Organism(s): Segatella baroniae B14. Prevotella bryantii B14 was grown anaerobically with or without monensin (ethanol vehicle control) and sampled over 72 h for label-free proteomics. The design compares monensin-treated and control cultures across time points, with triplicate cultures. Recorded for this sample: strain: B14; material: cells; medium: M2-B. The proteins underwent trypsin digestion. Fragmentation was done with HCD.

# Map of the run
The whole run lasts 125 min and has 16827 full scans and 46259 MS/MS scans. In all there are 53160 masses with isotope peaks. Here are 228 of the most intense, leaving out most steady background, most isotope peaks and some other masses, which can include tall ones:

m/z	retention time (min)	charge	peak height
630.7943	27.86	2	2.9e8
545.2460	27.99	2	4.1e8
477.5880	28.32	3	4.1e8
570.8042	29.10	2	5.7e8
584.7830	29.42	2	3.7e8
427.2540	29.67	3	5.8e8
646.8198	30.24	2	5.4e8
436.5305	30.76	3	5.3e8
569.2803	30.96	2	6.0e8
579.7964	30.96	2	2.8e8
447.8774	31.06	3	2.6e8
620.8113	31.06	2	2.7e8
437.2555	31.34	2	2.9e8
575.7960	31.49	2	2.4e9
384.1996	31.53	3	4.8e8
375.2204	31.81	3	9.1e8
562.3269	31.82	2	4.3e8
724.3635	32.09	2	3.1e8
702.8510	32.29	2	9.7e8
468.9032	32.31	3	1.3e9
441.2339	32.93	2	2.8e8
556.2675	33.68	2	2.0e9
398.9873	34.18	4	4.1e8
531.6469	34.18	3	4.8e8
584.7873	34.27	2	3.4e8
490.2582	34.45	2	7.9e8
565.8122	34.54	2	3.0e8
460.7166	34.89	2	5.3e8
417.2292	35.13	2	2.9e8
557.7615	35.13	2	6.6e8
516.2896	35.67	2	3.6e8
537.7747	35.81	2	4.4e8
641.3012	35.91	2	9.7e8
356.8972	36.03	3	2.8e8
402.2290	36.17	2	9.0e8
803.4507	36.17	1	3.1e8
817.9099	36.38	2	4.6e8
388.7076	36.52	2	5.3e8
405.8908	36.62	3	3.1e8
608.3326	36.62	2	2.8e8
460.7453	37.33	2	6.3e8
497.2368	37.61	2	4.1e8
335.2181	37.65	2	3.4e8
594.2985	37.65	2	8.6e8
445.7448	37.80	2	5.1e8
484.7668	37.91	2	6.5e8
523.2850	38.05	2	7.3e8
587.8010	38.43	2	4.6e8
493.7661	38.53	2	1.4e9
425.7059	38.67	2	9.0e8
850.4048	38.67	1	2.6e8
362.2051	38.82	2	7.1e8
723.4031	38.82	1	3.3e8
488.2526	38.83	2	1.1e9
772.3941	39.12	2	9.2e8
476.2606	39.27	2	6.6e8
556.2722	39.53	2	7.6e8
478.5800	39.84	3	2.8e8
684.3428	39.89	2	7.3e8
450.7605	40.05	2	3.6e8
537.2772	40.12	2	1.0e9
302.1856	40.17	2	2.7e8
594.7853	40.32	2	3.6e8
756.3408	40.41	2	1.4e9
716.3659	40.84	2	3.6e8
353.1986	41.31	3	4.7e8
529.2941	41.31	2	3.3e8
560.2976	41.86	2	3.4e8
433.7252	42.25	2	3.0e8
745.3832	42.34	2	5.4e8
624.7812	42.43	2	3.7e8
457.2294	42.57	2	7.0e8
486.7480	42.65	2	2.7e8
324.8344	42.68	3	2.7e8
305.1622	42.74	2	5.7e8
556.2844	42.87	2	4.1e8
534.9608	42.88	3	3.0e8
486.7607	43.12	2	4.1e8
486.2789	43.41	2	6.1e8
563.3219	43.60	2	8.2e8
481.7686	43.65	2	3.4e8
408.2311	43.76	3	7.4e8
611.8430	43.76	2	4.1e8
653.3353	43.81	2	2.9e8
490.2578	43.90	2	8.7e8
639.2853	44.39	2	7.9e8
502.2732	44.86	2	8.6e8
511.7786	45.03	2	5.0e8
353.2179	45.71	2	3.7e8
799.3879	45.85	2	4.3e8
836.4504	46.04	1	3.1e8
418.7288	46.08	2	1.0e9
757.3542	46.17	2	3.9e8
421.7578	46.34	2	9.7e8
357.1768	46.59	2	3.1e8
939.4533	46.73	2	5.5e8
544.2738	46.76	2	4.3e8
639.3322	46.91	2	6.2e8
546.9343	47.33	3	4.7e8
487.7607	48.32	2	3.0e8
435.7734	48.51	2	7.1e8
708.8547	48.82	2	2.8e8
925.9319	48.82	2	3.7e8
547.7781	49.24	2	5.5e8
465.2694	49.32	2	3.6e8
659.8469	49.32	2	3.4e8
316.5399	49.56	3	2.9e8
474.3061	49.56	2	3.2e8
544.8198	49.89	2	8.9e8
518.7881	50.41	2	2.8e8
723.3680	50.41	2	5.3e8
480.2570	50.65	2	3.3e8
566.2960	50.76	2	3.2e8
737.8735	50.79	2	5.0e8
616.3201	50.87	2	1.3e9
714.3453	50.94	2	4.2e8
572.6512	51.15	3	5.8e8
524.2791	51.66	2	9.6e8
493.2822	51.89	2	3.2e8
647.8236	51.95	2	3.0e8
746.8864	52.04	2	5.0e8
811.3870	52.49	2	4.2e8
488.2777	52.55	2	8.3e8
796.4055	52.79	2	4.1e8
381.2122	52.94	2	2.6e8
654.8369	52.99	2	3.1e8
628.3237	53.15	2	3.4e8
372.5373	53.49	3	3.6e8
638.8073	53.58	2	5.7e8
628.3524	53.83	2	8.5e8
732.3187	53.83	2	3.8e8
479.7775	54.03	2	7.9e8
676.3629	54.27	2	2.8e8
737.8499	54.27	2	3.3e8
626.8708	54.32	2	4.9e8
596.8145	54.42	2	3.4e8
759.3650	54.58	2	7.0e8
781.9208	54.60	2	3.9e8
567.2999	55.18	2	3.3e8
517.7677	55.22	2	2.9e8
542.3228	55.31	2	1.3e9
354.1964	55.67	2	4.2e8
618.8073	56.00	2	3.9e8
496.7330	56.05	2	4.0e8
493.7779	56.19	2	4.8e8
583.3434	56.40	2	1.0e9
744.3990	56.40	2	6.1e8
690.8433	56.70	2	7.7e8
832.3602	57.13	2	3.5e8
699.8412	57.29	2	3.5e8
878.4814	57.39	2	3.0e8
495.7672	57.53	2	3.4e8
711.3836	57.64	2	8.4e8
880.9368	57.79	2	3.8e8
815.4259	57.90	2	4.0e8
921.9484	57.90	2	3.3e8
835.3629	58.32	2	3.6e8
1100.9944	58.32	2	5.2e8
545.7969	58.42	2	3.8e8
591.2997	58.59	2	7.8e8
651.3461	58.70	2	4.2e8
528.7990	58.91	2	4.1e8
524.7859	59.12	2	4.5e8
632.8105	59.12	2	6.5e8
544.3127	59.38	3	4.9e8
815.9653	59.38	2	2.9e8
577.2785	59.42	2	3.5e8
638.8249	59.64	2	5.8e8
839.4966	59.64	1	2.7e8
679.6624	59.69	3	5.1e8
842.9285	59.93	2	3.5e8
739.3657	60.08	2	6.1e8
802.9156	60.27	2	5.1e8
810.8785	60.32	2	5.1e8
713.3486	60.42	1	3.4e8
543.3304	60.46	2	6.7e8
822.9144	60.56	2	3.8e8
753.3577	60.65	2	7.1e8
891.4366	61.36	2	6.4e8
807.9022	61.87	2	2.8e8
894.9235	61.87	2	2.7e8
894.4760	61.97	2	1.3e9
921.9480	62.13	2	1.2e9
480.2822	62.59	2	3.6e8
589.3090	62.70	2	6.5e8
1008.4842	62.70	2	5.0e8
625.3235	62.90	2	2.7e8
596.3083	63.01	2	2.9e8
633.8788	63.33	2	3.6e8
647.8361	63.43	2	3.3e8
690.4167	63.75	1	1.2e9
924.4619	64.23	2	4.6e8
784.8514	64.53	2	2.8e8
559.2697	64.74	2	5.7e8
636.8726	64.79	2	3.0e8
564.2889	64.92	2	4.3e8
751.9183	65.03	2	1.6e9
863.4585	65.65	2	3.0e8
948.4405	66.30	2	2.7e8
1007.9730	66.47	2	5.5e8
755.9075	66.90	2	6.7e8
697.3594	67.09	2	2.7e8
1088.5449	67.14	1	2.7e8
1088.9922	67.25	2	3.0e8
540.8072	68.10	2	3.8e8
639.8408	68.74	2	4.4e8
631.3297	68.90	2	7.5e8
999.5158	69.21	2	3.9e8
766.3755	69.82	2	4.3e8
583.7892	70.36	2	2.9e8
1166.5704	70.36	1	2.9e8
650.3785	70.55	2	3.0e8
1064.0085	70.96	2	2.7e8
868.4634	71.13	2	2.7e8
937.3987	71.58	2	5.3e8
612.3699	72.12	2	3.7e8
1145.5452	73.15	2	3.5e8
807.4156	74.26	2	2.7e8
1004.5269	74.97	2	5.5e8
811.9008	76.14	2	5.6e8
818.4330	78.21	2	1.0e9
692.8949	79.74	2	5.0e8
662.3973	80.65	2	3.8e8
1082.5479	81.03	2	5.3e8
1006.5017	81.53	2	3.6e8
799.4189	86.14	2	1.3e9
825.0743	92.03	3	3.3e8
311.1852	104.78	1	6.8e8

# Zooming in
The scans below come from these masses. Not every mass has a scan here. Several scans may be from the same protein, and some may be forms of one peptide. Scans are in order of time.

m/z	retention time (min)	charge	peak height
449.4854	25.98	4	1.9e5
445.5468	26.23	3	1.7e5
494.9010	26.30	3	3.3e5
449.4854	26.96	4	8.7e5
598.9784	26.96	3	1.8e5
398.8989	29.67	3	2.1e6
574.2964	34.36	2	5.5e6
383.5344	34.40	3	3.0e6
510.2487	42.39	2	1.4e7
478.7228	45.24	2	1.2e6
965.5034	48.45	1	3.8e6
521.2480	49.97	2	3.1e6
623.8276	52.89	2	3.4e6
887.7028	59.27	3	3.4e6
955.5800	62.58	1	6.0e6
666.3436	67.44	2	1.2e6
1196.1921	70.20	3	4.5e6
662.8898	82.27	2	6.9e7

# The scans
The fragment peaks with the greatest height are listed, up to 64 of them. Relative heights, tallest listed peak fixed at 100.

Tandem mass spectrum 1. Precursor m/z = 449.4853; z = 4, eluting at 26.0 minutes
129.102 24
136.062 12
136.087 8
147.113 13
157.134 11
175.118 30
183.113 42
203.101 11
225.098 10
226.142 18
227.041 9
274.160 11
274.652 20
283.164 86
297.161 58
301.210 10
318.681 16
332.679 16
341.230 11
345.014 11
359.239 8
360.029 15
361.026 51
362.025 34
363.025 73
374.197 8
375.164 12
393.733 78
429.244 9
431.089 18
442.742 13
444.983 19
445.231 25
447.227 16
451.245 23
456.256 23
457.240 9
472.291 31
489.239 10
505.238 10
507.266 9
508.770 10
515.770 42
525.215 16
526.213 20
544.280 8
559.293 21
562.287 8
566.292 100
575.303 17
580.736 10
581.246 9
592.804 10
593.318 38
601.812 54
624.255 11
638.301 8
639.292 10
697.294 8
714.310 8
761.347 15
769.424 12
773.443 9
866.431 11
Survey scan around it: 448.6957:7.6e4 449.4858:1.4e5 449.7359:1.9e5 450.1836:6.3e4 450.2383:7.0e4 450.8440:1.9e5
Assigned peaks:
175.118: y_1 +R
472.291: y_4 +PVT
393.733: y_7^2 +GTR
451.245: y_8^2 +D
515.770: y_9^2 +E
566.292: y_10^2 +T
601.812: y_11^2 +A
447.227: y_12^3 +H
575.303: y_15^3 +LRD
341.230: b_3 +ALR
456.256: b_4 +D
593.318: b_5 +H
297.161: b_5^2
332.679: b_6^2 +A
505.238: b_9^2 +TED
507.266: b_14^3
769.424: y_7-NH3
592.804: y_11-H2O^2
374.197: b_7-H2O^2
157.134: a_2
444.983: prec-H2O^4
445.231: prec-NH3^4
Shortlist:
1. ALRDHATEDGTRPVTR (prob. 0.99)

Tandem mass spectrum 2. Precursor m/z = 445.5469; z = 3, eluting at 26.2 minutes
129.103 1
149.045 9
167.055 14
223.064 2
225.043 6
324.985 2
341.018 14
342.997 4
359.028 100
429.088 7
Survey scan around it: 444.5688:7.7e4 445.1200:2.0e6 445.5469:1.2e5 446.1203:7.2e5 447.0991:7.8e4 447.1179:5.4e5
Assigned peaks:
129.103: y_1-H2O
Shortlist:
1. KGLDQM(+15.99)ADSPEK (prob. 0.60)

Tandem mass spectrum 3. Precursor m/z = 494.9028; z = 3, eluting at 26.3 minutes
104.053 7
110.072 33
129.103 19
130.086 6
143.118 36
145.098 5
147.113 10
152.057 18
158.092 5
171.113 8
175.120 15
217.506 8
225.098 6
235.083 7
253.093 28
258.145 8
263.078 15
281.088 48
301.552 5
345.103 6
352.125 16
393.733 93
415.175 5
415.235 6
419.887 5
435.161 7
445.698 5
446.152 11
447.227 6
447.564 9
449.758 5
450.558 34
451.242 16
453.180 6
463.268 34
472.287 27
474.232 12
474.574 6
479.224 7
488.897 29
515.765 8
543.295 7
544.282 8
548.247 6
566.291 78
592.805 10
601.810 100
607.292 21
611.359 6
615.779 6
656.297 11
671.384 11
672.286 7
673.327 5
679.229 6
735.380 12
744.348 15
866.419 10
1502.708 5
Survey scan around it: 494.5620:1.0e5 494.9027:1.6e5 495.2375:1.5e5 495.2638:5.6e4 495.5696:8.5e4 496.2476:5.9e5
Against scan 1, this peptide measures about 312.23 Da lighter. The peaks in common include that scan's y_1, y_4, y_7^2, y_8^2, y_9^2, y_10^2, y_11^2 and y_12^3. Moved by the same mass: that scan's b_5 to 281.088 (b_2 here).
Assigned peaks:
175.120: y_1 +R
472.287: y_4 +PVT
393.733: y_7^2 +GTR
451.242: y_8^2 +D
515.765: y_9^2 +E
566.291: y_10^2 +T
601.810: y_11^2 +A
447.227: y_12^3 +H
281.088: b_2 +(+27.99)-DH
352.125: b_3 +A
158.092: y_1-NH3
611.359: y_5-NH3
592.805: y_11-H2O^2
263.078: b_2-H2O
435.161: b_4-H2O
679.229: b_6-H2O
253.093: a_2
488.897: prec-H2O^3
110.072: H immonium
447.564: y_12^3 13C
Shortlist:
1. (+27.99)-DHATEDGTRPVTR (prob. 0.85)

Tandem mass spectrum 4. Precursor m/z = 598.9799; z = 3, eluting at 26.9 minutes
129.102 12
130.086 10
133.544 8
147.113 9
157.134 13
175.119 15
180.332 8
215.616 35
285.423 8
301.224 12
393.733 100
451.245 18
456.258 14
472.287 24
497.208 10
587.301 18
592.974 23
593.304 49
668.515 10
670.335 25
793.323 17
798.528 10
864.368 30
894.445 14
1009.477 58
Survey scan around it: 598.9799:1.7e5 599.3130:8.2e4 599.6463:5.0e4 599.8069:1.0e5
The same neutral mass as scan 1, in a different charge state. Shared peaks include that scan's b_4, y_1, y_4, y_7^2 and y_8^2.
Assigned peaks:
175.119: y_1 +R
472.287: y_4 +PVT
393.733: y_7^2 +GTR
451.245: y_8^2 +D
670.335: y_12^2
456.258: b_4
894.445: b_8
1009.477: b_9 +D
157.134: a_2
592.974: prec-H2O^3
593.304: prec-H2O^3 13C
Shortlist:
1. ALRDHATEDGTRPVTR (prob. 0.90)

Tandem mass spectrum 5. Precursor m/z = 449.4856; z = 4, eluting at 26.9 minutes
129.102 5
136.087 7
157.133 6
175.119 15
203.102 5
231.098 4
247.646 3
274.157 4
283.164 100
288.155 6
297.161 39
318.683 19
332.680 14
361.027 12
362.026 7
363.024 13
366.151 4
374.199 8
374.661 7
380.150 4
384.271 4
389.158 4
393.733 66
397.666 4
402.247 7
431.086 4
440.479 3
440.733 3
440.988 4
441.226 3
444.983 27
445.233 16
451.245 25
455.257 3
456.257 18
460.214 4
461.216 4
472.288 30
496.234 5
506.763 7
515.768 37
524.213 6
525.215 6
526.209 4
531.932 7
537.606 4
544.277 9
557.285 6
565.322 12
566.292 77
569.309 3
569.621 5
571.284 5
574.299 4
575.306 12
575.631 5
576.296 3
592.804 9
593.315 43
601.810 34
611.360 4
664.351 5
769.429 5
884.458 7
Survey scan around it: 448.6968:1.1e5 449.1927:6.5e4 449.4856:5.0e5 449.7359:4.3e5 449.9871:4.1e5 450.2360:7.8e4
The same precursor as scan 1. Recurring here: scan 1's y_1, y_4, y_7^2, y_8^2, y_9^2, y_10^2, y_11^2 and y_15^3.
Assigned peaks:
175.119: y_1 +R
472.288: y_4 +PVT
393.733: y_7^2 +GTR
451.245: y_8^2 +D
515.768: y_9^2 +E
566.292: y_10^2 +T
601.810: y_11^2 +A
537.606: y_14^3 +RDH
575.306: y_15^3 +L
456.257: b_4
593.315: b_5 +H
297.161: b_5^2
664.351: b_6 +A
332.680: b_6^2
455.257: y_4-NH3
611.360: y_5-NH3
769.429: y_7-NH3
884.458: y_8-NH3
506.763: y_9-H2O^2
557.285: y_10-H2O^2
592.804: y_11-H2O^2
288.155: b_5-H2O^2
374.199: b_7-H2O^2
496.234: b_9-H2O^2
157.133: a_2
565.322: a_5
444.983: prec-H2O^4
445.233: prec-NH3^4
203.102: int. TE-CO
231.098: int. TE
Shortlist:
1. ALRDHATEDGTRPVTR (prob. 0.99)

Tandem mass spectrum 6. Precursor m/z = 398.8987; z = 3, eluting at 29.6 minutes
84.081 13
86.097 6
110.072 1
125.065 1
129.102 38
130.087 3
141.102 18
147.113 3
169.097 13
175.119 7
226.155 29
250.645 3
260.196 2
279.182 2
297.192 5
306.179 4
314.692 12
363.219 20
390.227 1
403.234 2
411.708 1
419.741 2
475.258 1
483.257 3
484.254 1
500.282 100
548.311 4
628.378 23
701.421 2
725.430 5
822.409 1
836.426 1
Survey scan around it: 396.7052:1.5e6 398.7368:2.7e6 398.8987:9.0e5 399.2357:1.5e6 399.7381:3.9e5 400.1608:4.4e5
Assigned peaks:
147.113: y_1 +K
260.196: y_2 +L
701.421: y_6
419.741: y_7^2 +H
548.311: y_9^2 +KE
822.409: b_7
411.708: b_7^2
129.102: y_1-H2O
130.087: y_1-NH3
475.258: y_8-H2O^2
84.081: K-NH3 immonium
86.097: L/I immonium
110.072: H immonium
Shortlist:
1. VKEHAEQILK (prob. 0.90)

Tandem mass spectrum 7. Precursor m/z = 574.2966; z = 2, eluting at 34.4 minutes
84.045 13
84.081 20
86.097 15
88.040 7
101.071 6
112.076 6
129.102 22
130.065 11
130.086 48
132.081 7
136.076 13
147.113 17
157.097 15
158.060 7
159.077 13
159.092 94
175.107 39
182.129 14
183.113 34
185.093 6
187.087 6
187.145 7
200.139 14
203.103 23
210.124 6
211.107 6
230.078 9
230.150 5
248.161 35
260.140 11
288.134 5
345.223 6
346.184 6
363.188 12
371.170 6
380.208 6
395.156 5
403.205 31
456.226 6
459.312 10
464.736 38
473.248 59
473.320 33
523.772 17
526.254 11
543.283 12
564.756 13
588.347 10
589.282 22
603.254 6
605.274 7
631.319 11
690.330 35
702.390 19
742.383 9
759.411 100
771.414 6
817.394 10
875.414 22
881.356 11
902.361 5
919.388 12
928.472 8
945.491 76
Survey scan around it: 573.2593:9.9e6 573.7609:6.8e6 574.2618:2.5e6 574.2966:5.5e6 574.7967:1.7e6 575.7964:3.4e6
Assigned peaks:
147.113: y_1 +K
473.320: y_4 +GIR
588.347: y_5 +D
702.390: y_6 +N
759.411: y_7 +G
380.208: y_7^2
945.491: y_8 +W
473.248: y_8^2
523.772: y_9^2 +T
203.103: b_2 +TT
129.102: y_1-H2O
130.086: y_1-NH3
742.383: y_7-NH3
928.472: y_8-NH3
464.736: y_8-NH3^2
185.093: b_2-H2O
371.170: b_3-H2O
175.107: a_2
230.078: int. ND
260.140: int. TW-CO
288.134: int. TW
84.081: K-NH3 immonium
86.097: L/I immonium
88.040: D immonium
159.092: W immonium
Shortlist:
1. TTWGNDGIRK (prob. 0.99)

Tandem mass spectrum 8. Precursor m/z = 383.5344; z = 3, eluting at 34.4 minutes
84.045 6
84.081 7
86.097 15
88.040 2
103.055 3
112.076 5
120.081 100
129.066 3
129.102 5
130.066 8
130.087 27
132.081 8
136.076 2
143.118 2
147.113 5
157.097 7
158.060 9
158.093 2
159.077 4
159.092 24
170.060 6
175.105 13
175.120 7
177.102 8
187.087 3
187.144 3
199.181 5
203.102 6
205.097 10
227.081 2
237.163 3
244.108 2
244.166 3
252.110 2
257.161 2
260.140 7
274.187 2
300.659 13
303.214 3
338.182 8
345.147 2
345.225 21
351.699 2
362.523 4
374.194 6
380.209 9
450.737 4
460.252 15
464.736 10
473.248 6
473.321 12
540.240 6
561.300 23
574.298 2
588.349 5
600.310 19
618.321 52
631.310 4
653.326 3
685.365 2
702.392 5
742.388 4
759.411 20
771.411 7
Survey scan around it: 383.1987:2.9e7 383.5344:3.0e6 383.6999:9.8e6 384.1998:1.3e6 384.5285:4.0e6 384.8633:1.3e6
Assigned peaks:
147.113: y_1 +K
303.214: y_2 +R
473.321: y_4 +GI
237.163: y_4^2
588.349: y_5 +D
702.392: y_6 +N
351.699: y_6^2
759.411: y_7 +G
380.209: y_7^2
473.248: y_8^2 +W
203.102: b_2 +TT
129.102: y_1-H2O
130.087: y_1-NH3
685.365: y_6-NH3
742.388: y_7-NH3
464.736: y_8-NH3^2
175.105: a_2
574.298: prec^2
84.081: K-NH3 immonium
86.097: L/I immonium
88.040: D immonium
159.092: W immonium
Shortlist:
1. TTWGNDGIRK isolated at M+1 (prob. 0.99)

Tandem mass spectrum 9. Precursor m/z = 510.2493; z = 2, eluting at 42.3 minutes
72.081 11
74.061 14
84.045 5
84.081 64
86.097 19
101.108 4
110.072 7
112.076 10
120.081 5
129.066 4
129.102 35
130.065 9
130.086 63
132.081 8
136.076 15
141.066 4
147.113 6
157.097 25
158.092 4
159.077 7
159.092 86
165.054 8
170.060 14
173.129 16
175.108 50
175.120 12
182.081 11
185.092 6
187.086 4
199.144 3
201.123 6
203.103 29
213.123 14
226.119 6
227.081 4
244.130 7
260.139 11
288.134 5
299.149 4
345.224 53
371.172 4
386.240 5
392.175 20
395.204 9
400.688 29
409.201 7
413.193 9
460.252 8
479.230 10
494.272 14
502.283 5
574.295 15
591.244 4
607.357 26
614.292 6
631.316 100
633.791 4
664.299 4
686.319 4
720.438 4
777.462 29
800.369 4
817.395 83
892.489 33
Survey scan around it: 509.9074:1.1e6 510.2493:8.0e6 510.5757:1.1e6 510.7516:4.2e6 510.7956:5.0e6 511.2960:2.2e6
Compared with scan 7, this peptide measures about 128.09 Da lighter. The peaks in common include that scan's b_2. Moved by the same mass: scan 7's y_4 to 345.224 (y_3 here), y_5 to 460.252 (y_4 here), y_6 to 574.295 (y_5 here), y_7 to 631.316 (y_6 here), y_8 to 817.395 (y_7 here).
Assigned peaks:
175.120: y_1 +R
345.224: y_3 +GI
460.252: y_4 +D
574.295: y_5 +N
631.316: y_6 +G
817.395: y_7 +W
409.201: y_7^2
203.103: b_2 +TT
158.092: y_1-NH3
614.292: y_6-NH3
800.369: y_7-NH3
400.688: y_7-NH3^2
185.092: b_2-H2O
371.172: b_3-H2O
74.061: a_1
175.108: a_2
260.139: int. TW-CO
288.134: int. TW
86.097: L/I immonium
159.092: W immonium
Shortlist:
1. TTWGNDGIR (prob. 0.99)

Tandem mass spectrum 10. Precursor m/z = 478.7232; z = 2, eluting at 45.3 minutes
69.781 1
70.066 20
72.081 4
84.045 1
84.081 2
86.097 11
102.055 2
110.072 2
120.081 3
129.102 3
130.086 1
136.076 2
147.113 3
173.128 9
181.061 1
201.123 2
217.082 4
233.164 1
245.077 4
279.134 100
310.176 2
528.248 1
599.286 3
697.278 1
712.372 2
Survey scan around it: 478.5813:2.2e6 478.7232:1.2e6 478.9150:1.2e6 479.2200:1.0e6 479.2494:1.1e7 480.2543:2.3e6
Assigned peaks:
147.113: y_1 +K
310.176: y_2 +Y
528.248: y_4 +SM
599.286: y_5 +A
712.372: y_6 +I
245.077: b_2 +DE
129.102: y_1-H2O
130.086: y_1-NH3
217.082: a_2
84.045: E-H2O immonium
84.081: K-NH3 immonium
86.097: L/I immonium
102.055: E immonium
136.076: Y immonium
Shortlist:
1. DEIASMYK (prob. 0.99)

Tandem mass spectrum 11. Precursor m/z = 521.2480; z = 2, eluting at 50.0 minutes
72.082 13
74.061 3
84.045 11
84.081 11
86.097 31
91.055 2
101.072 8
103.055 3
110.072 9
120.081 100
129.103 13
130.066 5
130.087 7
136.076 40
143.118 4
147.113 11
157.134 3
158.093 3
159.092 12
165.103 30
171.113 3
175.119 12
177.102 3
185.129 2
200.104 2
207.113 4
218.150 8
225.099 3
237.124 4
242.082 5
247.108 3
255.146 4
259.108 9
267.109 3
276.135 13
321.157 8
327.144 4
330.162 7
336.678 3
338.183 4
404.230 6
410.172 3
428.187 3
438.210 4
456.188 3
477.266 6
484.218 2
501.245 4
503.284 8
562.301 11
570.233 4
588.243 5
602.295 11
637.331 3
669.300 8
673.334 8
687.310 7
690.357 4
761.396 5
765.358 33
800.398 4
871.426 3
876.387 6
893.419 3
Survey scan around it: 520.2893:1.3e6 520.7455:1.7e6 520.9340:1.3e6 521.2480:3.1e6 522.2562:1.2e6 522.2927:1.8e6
Assigned peaks:
175.119: y_1 +R
338.183: y_2 +Y
501.245: y_3 +Y
602.295: y_4 +T
765.358: y_5 +Y
893.419: y_6 +Q
276.135: b_2 +FQ
158.093: y_1-NH3
321.157: y_2-NH3
484.218: y_3-NH3
876.387: y_6-NH3
438.210: y_6-H2O^2
259.108: b_2-NH3
74.061: T immonium
84.045: Q-NH3 immonium
101.072: Q immonium
120.081: F immonium
136.076: Y immonium
Shortlist:
1. FQYTYYR isolated at M+1 (prob. 0.99)

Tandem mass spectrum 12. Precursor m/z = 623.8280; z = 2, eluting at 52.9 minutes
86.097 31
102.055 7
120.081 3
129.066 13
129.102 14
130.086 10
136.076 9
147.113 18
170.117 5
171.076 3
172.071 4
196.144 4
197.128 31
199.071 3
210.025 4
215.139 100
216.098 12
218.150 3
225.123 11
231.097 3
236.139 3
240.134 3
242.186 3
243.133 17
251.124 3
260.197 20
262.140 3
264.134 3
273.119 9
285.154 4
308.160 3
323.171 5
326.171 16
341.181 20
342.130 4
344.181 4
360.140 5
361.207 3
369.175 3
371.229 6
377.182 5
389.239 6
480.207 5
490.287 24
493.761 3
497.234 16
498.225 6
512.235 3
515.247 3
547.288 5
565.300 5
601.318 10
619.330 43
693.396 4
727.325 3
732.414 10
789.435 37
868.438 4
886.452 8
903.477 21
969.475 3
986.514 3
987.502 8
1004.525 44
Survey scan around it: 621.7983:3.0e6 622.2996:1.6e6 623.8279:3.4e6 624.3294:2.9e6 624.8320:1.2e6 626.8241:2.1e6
Assigned peaks:
147.113: y_1 +K
260.197: y_2 +L
389.239: y_3 +E
490.287: y_4 +T
619.330: y_5 +E
732.414: y_6 +I
789.435: y_7 +G
903.477: y_8 +N
1004.525: y_9 +T
243.133: b_2 +EI
344.181: b_3 +T
515.247: b_5 +NG
129.102: y_1-H2O
130.086: y_1-NH3
242.186: y_2-H2O
371.229: y_3-H2O
601.318: y_5-H2O
886.452: y_8-NH3
986.514: y_9-H2O
987.502: y_9-NH3
493.761: y_9-H2O^2
225.123: b_2-H2O
326.171: b_3-H2O
497.234: b_5-H2O
102.055: a_1
215.139: a_2
172.071: int. NG
216.098: int. TN
231.097: int. ET
273.119: int. TNG
285.154: int. NGI
342.130: int. ETE-H2O
360.140: int. ETE
86.097: L/I immonium
Shortlist:
1. EITNGIETELK (prob. 0.99)

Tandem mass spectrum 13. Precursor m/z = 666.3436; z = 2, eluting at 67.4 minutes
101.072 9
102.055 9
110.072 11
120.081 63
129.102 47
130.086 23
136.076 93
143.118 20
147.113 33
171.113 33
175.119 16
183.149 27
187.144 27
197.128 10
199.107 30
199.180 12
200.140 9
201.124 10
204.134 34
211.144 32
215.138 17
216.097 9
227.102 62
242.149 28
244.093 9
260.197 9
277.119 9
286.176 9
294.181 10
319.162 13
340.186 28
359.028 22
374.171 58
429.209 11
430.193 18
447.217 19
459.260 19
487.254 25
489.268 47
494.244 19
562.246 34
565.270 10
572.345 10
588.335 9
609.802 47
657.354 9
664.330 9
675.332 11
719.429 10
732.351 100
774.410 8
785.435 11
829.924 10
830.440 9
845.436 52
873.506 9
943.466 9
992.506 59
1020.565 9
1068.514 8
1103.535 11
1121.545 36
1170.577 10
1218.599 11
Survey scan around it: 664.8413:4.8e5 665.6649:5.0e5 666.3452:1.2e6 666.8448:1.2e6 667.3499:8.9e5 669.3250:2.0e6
Assigned peaks:
147.113: y_1 +K
204.134: y_2 +G
319.162: y_3 +D
447.217: y_4 +Q
562.246: y_5 +D
675.332: y_6 +I
732.351: y_7 +G
845.436: y_8 +L
992.506: y_9 +F
1121.545: y_10 +E
1218.599: y_11 +P
609.802: y_11^2
211.144: b_2 +LP
340.186: b_3 +E
487.254: b_4 +F
657.354: b_6 +LG
129.102: y_1-H2O
130.086: y_1-NH3
429.209: y_4-H2O
430.193: y_4-NH3
1103.535: y_10-H2O
183.149: a_2
459.260: a_4
143.118: int. LG-CO
171.113: int. LG
199.107: int. PE-CO
216.097: int. DQ-CO
227.102: int. PE
244.093: int. DQ
277.119: int. EF
374.171: int. PEF
101.072: Q immonium
102.055: E immonium
120.081: F immonium
Shortlist:
1. LPEFLGIDQDGK (prob. 0.99)

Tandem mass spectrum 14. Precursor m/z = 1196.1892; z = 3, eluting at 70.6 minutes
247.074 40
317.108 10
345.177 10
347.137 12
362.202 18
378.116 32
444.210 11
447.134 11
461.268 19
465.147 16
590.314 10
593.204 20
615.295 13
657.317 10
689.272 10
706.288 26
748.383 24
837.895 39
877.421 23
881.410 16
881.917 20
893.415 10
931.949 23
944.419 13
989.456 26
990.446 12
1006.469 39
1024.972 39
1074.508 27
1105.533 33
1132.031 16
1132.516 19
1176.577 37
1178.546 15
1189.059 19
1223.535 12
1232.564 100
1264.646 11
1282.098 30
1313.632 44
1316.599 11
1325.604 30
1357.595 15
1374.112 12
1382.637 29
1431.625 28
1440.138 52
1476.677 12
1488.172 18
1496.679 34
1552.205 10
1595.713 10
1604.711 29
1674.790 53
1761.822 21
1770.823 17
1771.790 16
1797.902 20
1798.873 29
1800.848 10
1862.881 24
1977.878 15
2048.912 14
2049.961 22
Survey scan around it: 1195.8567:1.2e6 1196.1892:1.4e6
Assigned peaks: nothing assigned
Shortlist: no reliable match
A peptide near this m/z would explain some peaks: DMMSQLDNSVSNDVADTSPTYHAVEEGTEVQSK/3 at m/z 1195.52, with b_2 247.074, y_3 362.202, b_3 378.116, b_4 465.147, y_5 590.314, b_5 593.204, b_6 706.288, y_7 748.383, y_8 877.421, y_9 1006.469, y_10 1105.533, y_11 1176.577, y_12 1313.632, y_15 1674.790, y_16 1761.822, y_17 1862.881

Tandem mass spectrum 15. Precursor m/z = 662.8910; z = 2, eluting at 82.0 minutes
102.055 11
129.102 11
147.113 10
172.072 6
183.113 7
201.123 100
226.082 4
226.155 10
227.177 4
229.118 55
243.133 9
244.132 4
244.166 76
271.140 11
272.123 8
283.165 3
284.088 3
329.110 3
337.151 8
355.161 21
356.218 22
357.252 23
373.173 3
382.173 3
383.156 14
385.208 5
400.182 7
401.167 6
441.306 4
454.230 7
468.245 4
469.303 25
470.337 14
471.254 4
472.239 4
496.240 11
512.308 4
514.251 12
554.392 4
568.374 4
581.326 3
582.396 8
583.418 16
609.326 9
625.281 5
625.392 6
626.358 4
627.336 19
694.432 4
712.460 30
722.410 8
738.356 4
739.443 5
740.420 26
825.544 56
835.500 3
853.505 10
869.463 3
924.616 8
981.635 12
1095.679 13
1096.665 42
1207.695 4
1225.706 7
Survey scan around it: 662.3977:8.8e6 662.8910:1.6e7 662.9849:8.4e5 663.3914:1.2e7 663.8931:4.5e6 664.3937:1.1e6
Assigned peaks:
147.113: y_1 +K
244.166: y_2 +P
357.252: y_3 +L
243.133: b_2 +EL
356.218: b_3 +I
471.254: b_4 +D
129.102: y_1-H2O
226.155: y_2-H2O
102.055: a_1
Shortlist:
1. ELIDEILAALPK (prob. 0.45)
Probable co-eluting peptide: VENGVLEILLPK/2 at m/z 662.40, with b_2 229.118, b_4 400.182, y_4 470.337, y_5 583.418, y_6 712.460, y_7 825.544, y_8 924.616, y_9 981.635, y_10 1095.679

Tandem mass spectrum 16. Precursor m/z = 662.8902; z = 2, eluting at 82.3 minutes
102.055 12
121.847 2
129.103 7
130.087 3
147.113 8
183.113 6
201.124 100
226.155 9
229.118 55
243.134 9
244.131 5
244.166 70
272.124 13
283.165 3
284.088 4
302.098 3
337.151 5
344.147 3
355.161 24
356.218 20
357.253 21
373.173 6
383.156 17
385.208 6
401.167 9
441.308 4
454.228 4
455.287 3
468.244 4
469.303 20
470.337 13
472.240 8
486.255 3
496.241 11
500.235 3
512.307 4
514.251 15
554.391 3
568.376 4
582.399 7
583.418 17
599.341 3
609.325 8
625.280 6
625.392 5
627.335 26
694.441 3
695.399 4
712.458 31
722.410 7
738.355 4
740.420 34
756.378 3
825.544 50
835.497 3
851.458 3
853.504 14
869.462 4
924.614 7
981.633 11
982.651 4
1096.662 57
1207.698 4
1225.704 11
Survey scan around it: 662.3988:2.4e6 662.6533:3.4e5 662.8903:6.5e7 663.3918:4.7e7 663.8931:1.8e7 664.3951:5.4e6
Assigned peaks:
147.113: y_1 +K
244.166: y_2 +P
357.253: y_3 +L
243.134: b_2 +EL
356.218: b_3 +I
129.103: y_1-H2O
130.087: y_1-NH3
226.155: y_2-H2O
102.055: a_1
Shortlist:
1. ELIDEILAALPK (prob. 0.35)
Probable co-eluting peptide: VENGVLEILLPK/2 at m/z 662.40, with b_2 229.118, y_4 470.337, y_5 583.418, y_6 712.458, y_7 825.544, y_8 924.614, y_9 981.633

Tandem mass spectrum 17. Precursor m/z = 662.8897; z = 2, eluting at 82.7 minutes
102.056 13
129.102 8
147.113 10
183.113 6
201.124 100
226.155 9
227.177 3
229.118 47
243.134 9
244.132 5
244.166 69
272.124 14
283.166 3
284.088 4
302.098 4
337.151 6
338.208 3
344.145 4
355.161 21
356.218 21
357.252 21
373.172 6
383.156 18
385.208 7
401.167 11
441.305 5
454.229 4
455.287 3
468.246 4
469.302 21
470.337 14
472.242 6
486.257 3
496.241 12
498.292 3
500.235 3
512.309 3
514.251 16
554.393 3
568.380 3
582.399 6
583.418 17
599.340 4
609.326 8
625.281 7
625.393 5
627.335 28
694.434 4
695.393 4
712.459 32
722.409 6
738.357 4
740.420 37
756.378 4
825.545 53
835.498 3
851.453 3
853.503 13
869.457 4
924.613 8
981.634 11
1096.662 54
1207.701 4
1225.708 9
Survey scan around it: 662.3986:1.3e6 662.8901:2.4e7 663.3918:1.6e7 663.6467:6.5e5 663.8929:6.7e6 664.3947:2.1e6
Assigned peaks:
147.113: y_1 +K
244.166: y_2 +P
357.252: y_3 +L
243.134: b_2 +EL
356.218: b_3 +I
129.102: y_1-H2O
226.155: y_2-H2O
338.208: b_3-H2O
102.056: a_1
Shortlist:
1. ELIDEILAALPK (prob. 0.25)
Probable co-eluting peptide: VENGVLEILLPK/2 at m/z 662.40, with b_2 229.118, y_4 470.337, y_5 583.418, y_6 712.459, y_7 825.545, y_8 924.613, y_9 981.634

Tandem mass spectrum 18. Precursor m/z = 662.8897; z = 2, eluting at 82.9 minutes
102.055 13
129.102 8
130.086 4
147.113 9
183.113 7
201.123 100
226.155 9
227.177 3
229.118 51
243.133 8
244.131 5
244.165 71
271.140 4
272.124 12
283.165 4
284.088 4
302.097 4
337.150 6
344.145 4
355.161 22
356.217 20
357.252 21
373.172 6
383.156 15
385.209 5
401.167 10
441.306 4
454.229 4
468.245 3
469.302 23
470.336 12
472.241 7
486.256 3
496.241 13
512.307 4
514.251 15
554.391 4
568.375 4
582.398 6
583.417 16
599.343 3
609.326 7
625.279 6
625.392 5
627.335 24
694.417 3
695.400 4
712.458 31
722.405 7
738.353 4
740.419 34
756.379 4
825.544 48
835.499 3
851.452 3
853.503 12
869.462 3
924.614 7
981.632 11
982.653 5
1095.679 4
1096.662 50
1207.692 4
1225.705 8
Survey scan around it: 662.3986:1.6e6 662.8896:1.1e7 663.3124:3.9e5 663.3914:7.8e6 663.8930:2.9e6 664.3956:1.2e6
Assigned peaks:
147.113: y_1 +K
244.165: y_2 +P
357.252: y_3 +L
243.133: b_2 +EL
356.217: b_3 +I
129.102: y_1-H2O
130.086: y_1-NH3
226.155: y_2-H2O
102.055: a_1
Shortlist:
1. ELIDEILAALPK (prob. 0.35)
Probable co-eluting peptide: VENGVLEILLPK/2 at m/z 662.40, with b_2 229.118, y_4 470.336, y_5 583.417, y_6 712.458, y_7 825.544, y_8 924.614, y_9 981.632, y_10 1095.679

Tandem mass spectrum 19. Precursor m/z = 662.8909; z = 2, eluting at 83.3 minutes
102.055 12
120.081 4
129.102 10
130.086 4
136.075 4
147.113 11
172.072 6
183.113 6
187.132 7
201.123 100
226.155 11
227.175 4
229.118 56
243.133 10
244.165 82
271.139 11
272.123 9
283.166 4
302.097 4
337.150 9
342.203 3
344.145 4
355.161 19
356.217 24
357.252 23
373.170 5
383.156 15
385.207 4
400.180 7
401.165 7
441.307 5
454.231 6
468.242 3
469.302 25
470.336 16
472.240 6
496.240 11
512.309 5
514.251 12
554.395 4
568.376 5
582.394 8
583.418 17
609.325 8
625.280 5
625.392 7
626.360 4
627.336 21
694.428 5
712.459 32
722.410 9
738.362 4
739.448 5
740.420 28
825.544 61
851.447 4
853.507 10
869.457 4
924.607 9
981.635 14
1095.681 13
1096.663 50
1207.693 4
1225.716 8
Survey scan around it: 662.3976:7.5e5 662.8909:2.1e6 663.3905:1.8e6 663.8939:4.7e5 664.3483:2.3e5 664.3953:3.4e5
Assigned peaks:
147.113: y_1 +K
244.165: y_2 +P
357.252: y_3 +L
243.133: b_2 +EL
356.217: b_3 +I
129.102: y_1-H2O
130.086: y_1-NH3
226.155: y_2-H2O
102.055: a_1
Shortlist:
1. ELIDEILAALPK (prob. 0.30)
Probable co-eluting peptide: VENGVLEILLPK/2 at m/z 662.40, with b_2 229.118, b_4 400.180, y_4 470.336, y_5 583.418, y_6 712.459, y_7 825.544, y_8 924.607, y_9 981.635, y_10 1095.681

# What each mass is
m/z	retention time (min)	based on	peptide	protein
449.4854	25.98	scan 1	ALRDHATEDGTRPVTR	Uncharacterized protein (D8E014)
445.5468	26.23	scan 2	KGLDQM(+15.99)ADSPEK (uncertain)	DUF4835 domain-containing protein (D8DYV3), if the peptide is right
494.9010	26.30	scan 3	(+27.99)-DHATEDGTRPVTR	Uncharacterized protein (D8E014)
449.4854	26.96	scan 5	ALRDHATEDGTRPVTR	Uncharacterized protein (D8E014)
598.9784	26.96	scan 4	ALRDHATEDGTRPVTR	Uncharacterized protein (D8E014)
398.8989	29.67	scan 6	VKEHAEQILK	bcp
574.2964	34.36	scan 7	TTWGNDGIRK	Uncharacterized protein (D8E014)
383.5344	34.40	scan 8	TTWGNDGIRK isolated at M+1	Uncharacterized protein (D8E014)
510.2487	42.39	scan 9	TTWGNDGIR	Uncharacterized protein (D8E014)
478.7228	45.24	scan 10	DEIASMYK	DUF4835 domain-containing protein (D8DYV3)
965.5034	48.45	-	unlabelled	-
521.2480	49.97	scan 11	FQYTYYR isolated at M+1	DUF4835 domain-containing protein (D8DYV3)
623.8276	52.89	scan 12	EITNGIETELK	DUF4835 domain-containing protein (D8DYV3)
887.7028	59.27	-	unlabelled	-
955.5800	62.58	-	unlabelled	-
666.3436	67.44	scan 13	LPEFLGIDQDGK	bcp
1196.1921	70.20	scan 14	unlabelled	-
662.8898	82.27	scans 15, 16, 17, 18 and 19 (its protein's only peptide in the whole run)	ELIDEILAALPK (only a guess)	spg of Streptococcus sp., a contaminant, if the peptide is right (rests on one peptide)

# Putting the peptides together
- Scans 1, 3, 4, 5, 7, 8 and 9: 4 peptides of Uncharacterized protein (PBR_1104, D8E014, Segatella baroniae). These scans cover residues 96-121 of its 216 residues.
- Scans 6 and 13: 2 peptides of thioredoxin-dependent peroxiredoxin (bcp, D8DZ90, Segatella baroniae). These scans cover residues 7-18 and 140-149 of its 149 residues.
- Scans 10, 11 and 12: 3 peptides of DUF4835 domain-containing protein (PBR_2598, D8DYV3, Segatella baroniae). These scans cover residues 186-192, 208-218 and 239-246 of its 277 residues. Scan 2 may belong here too.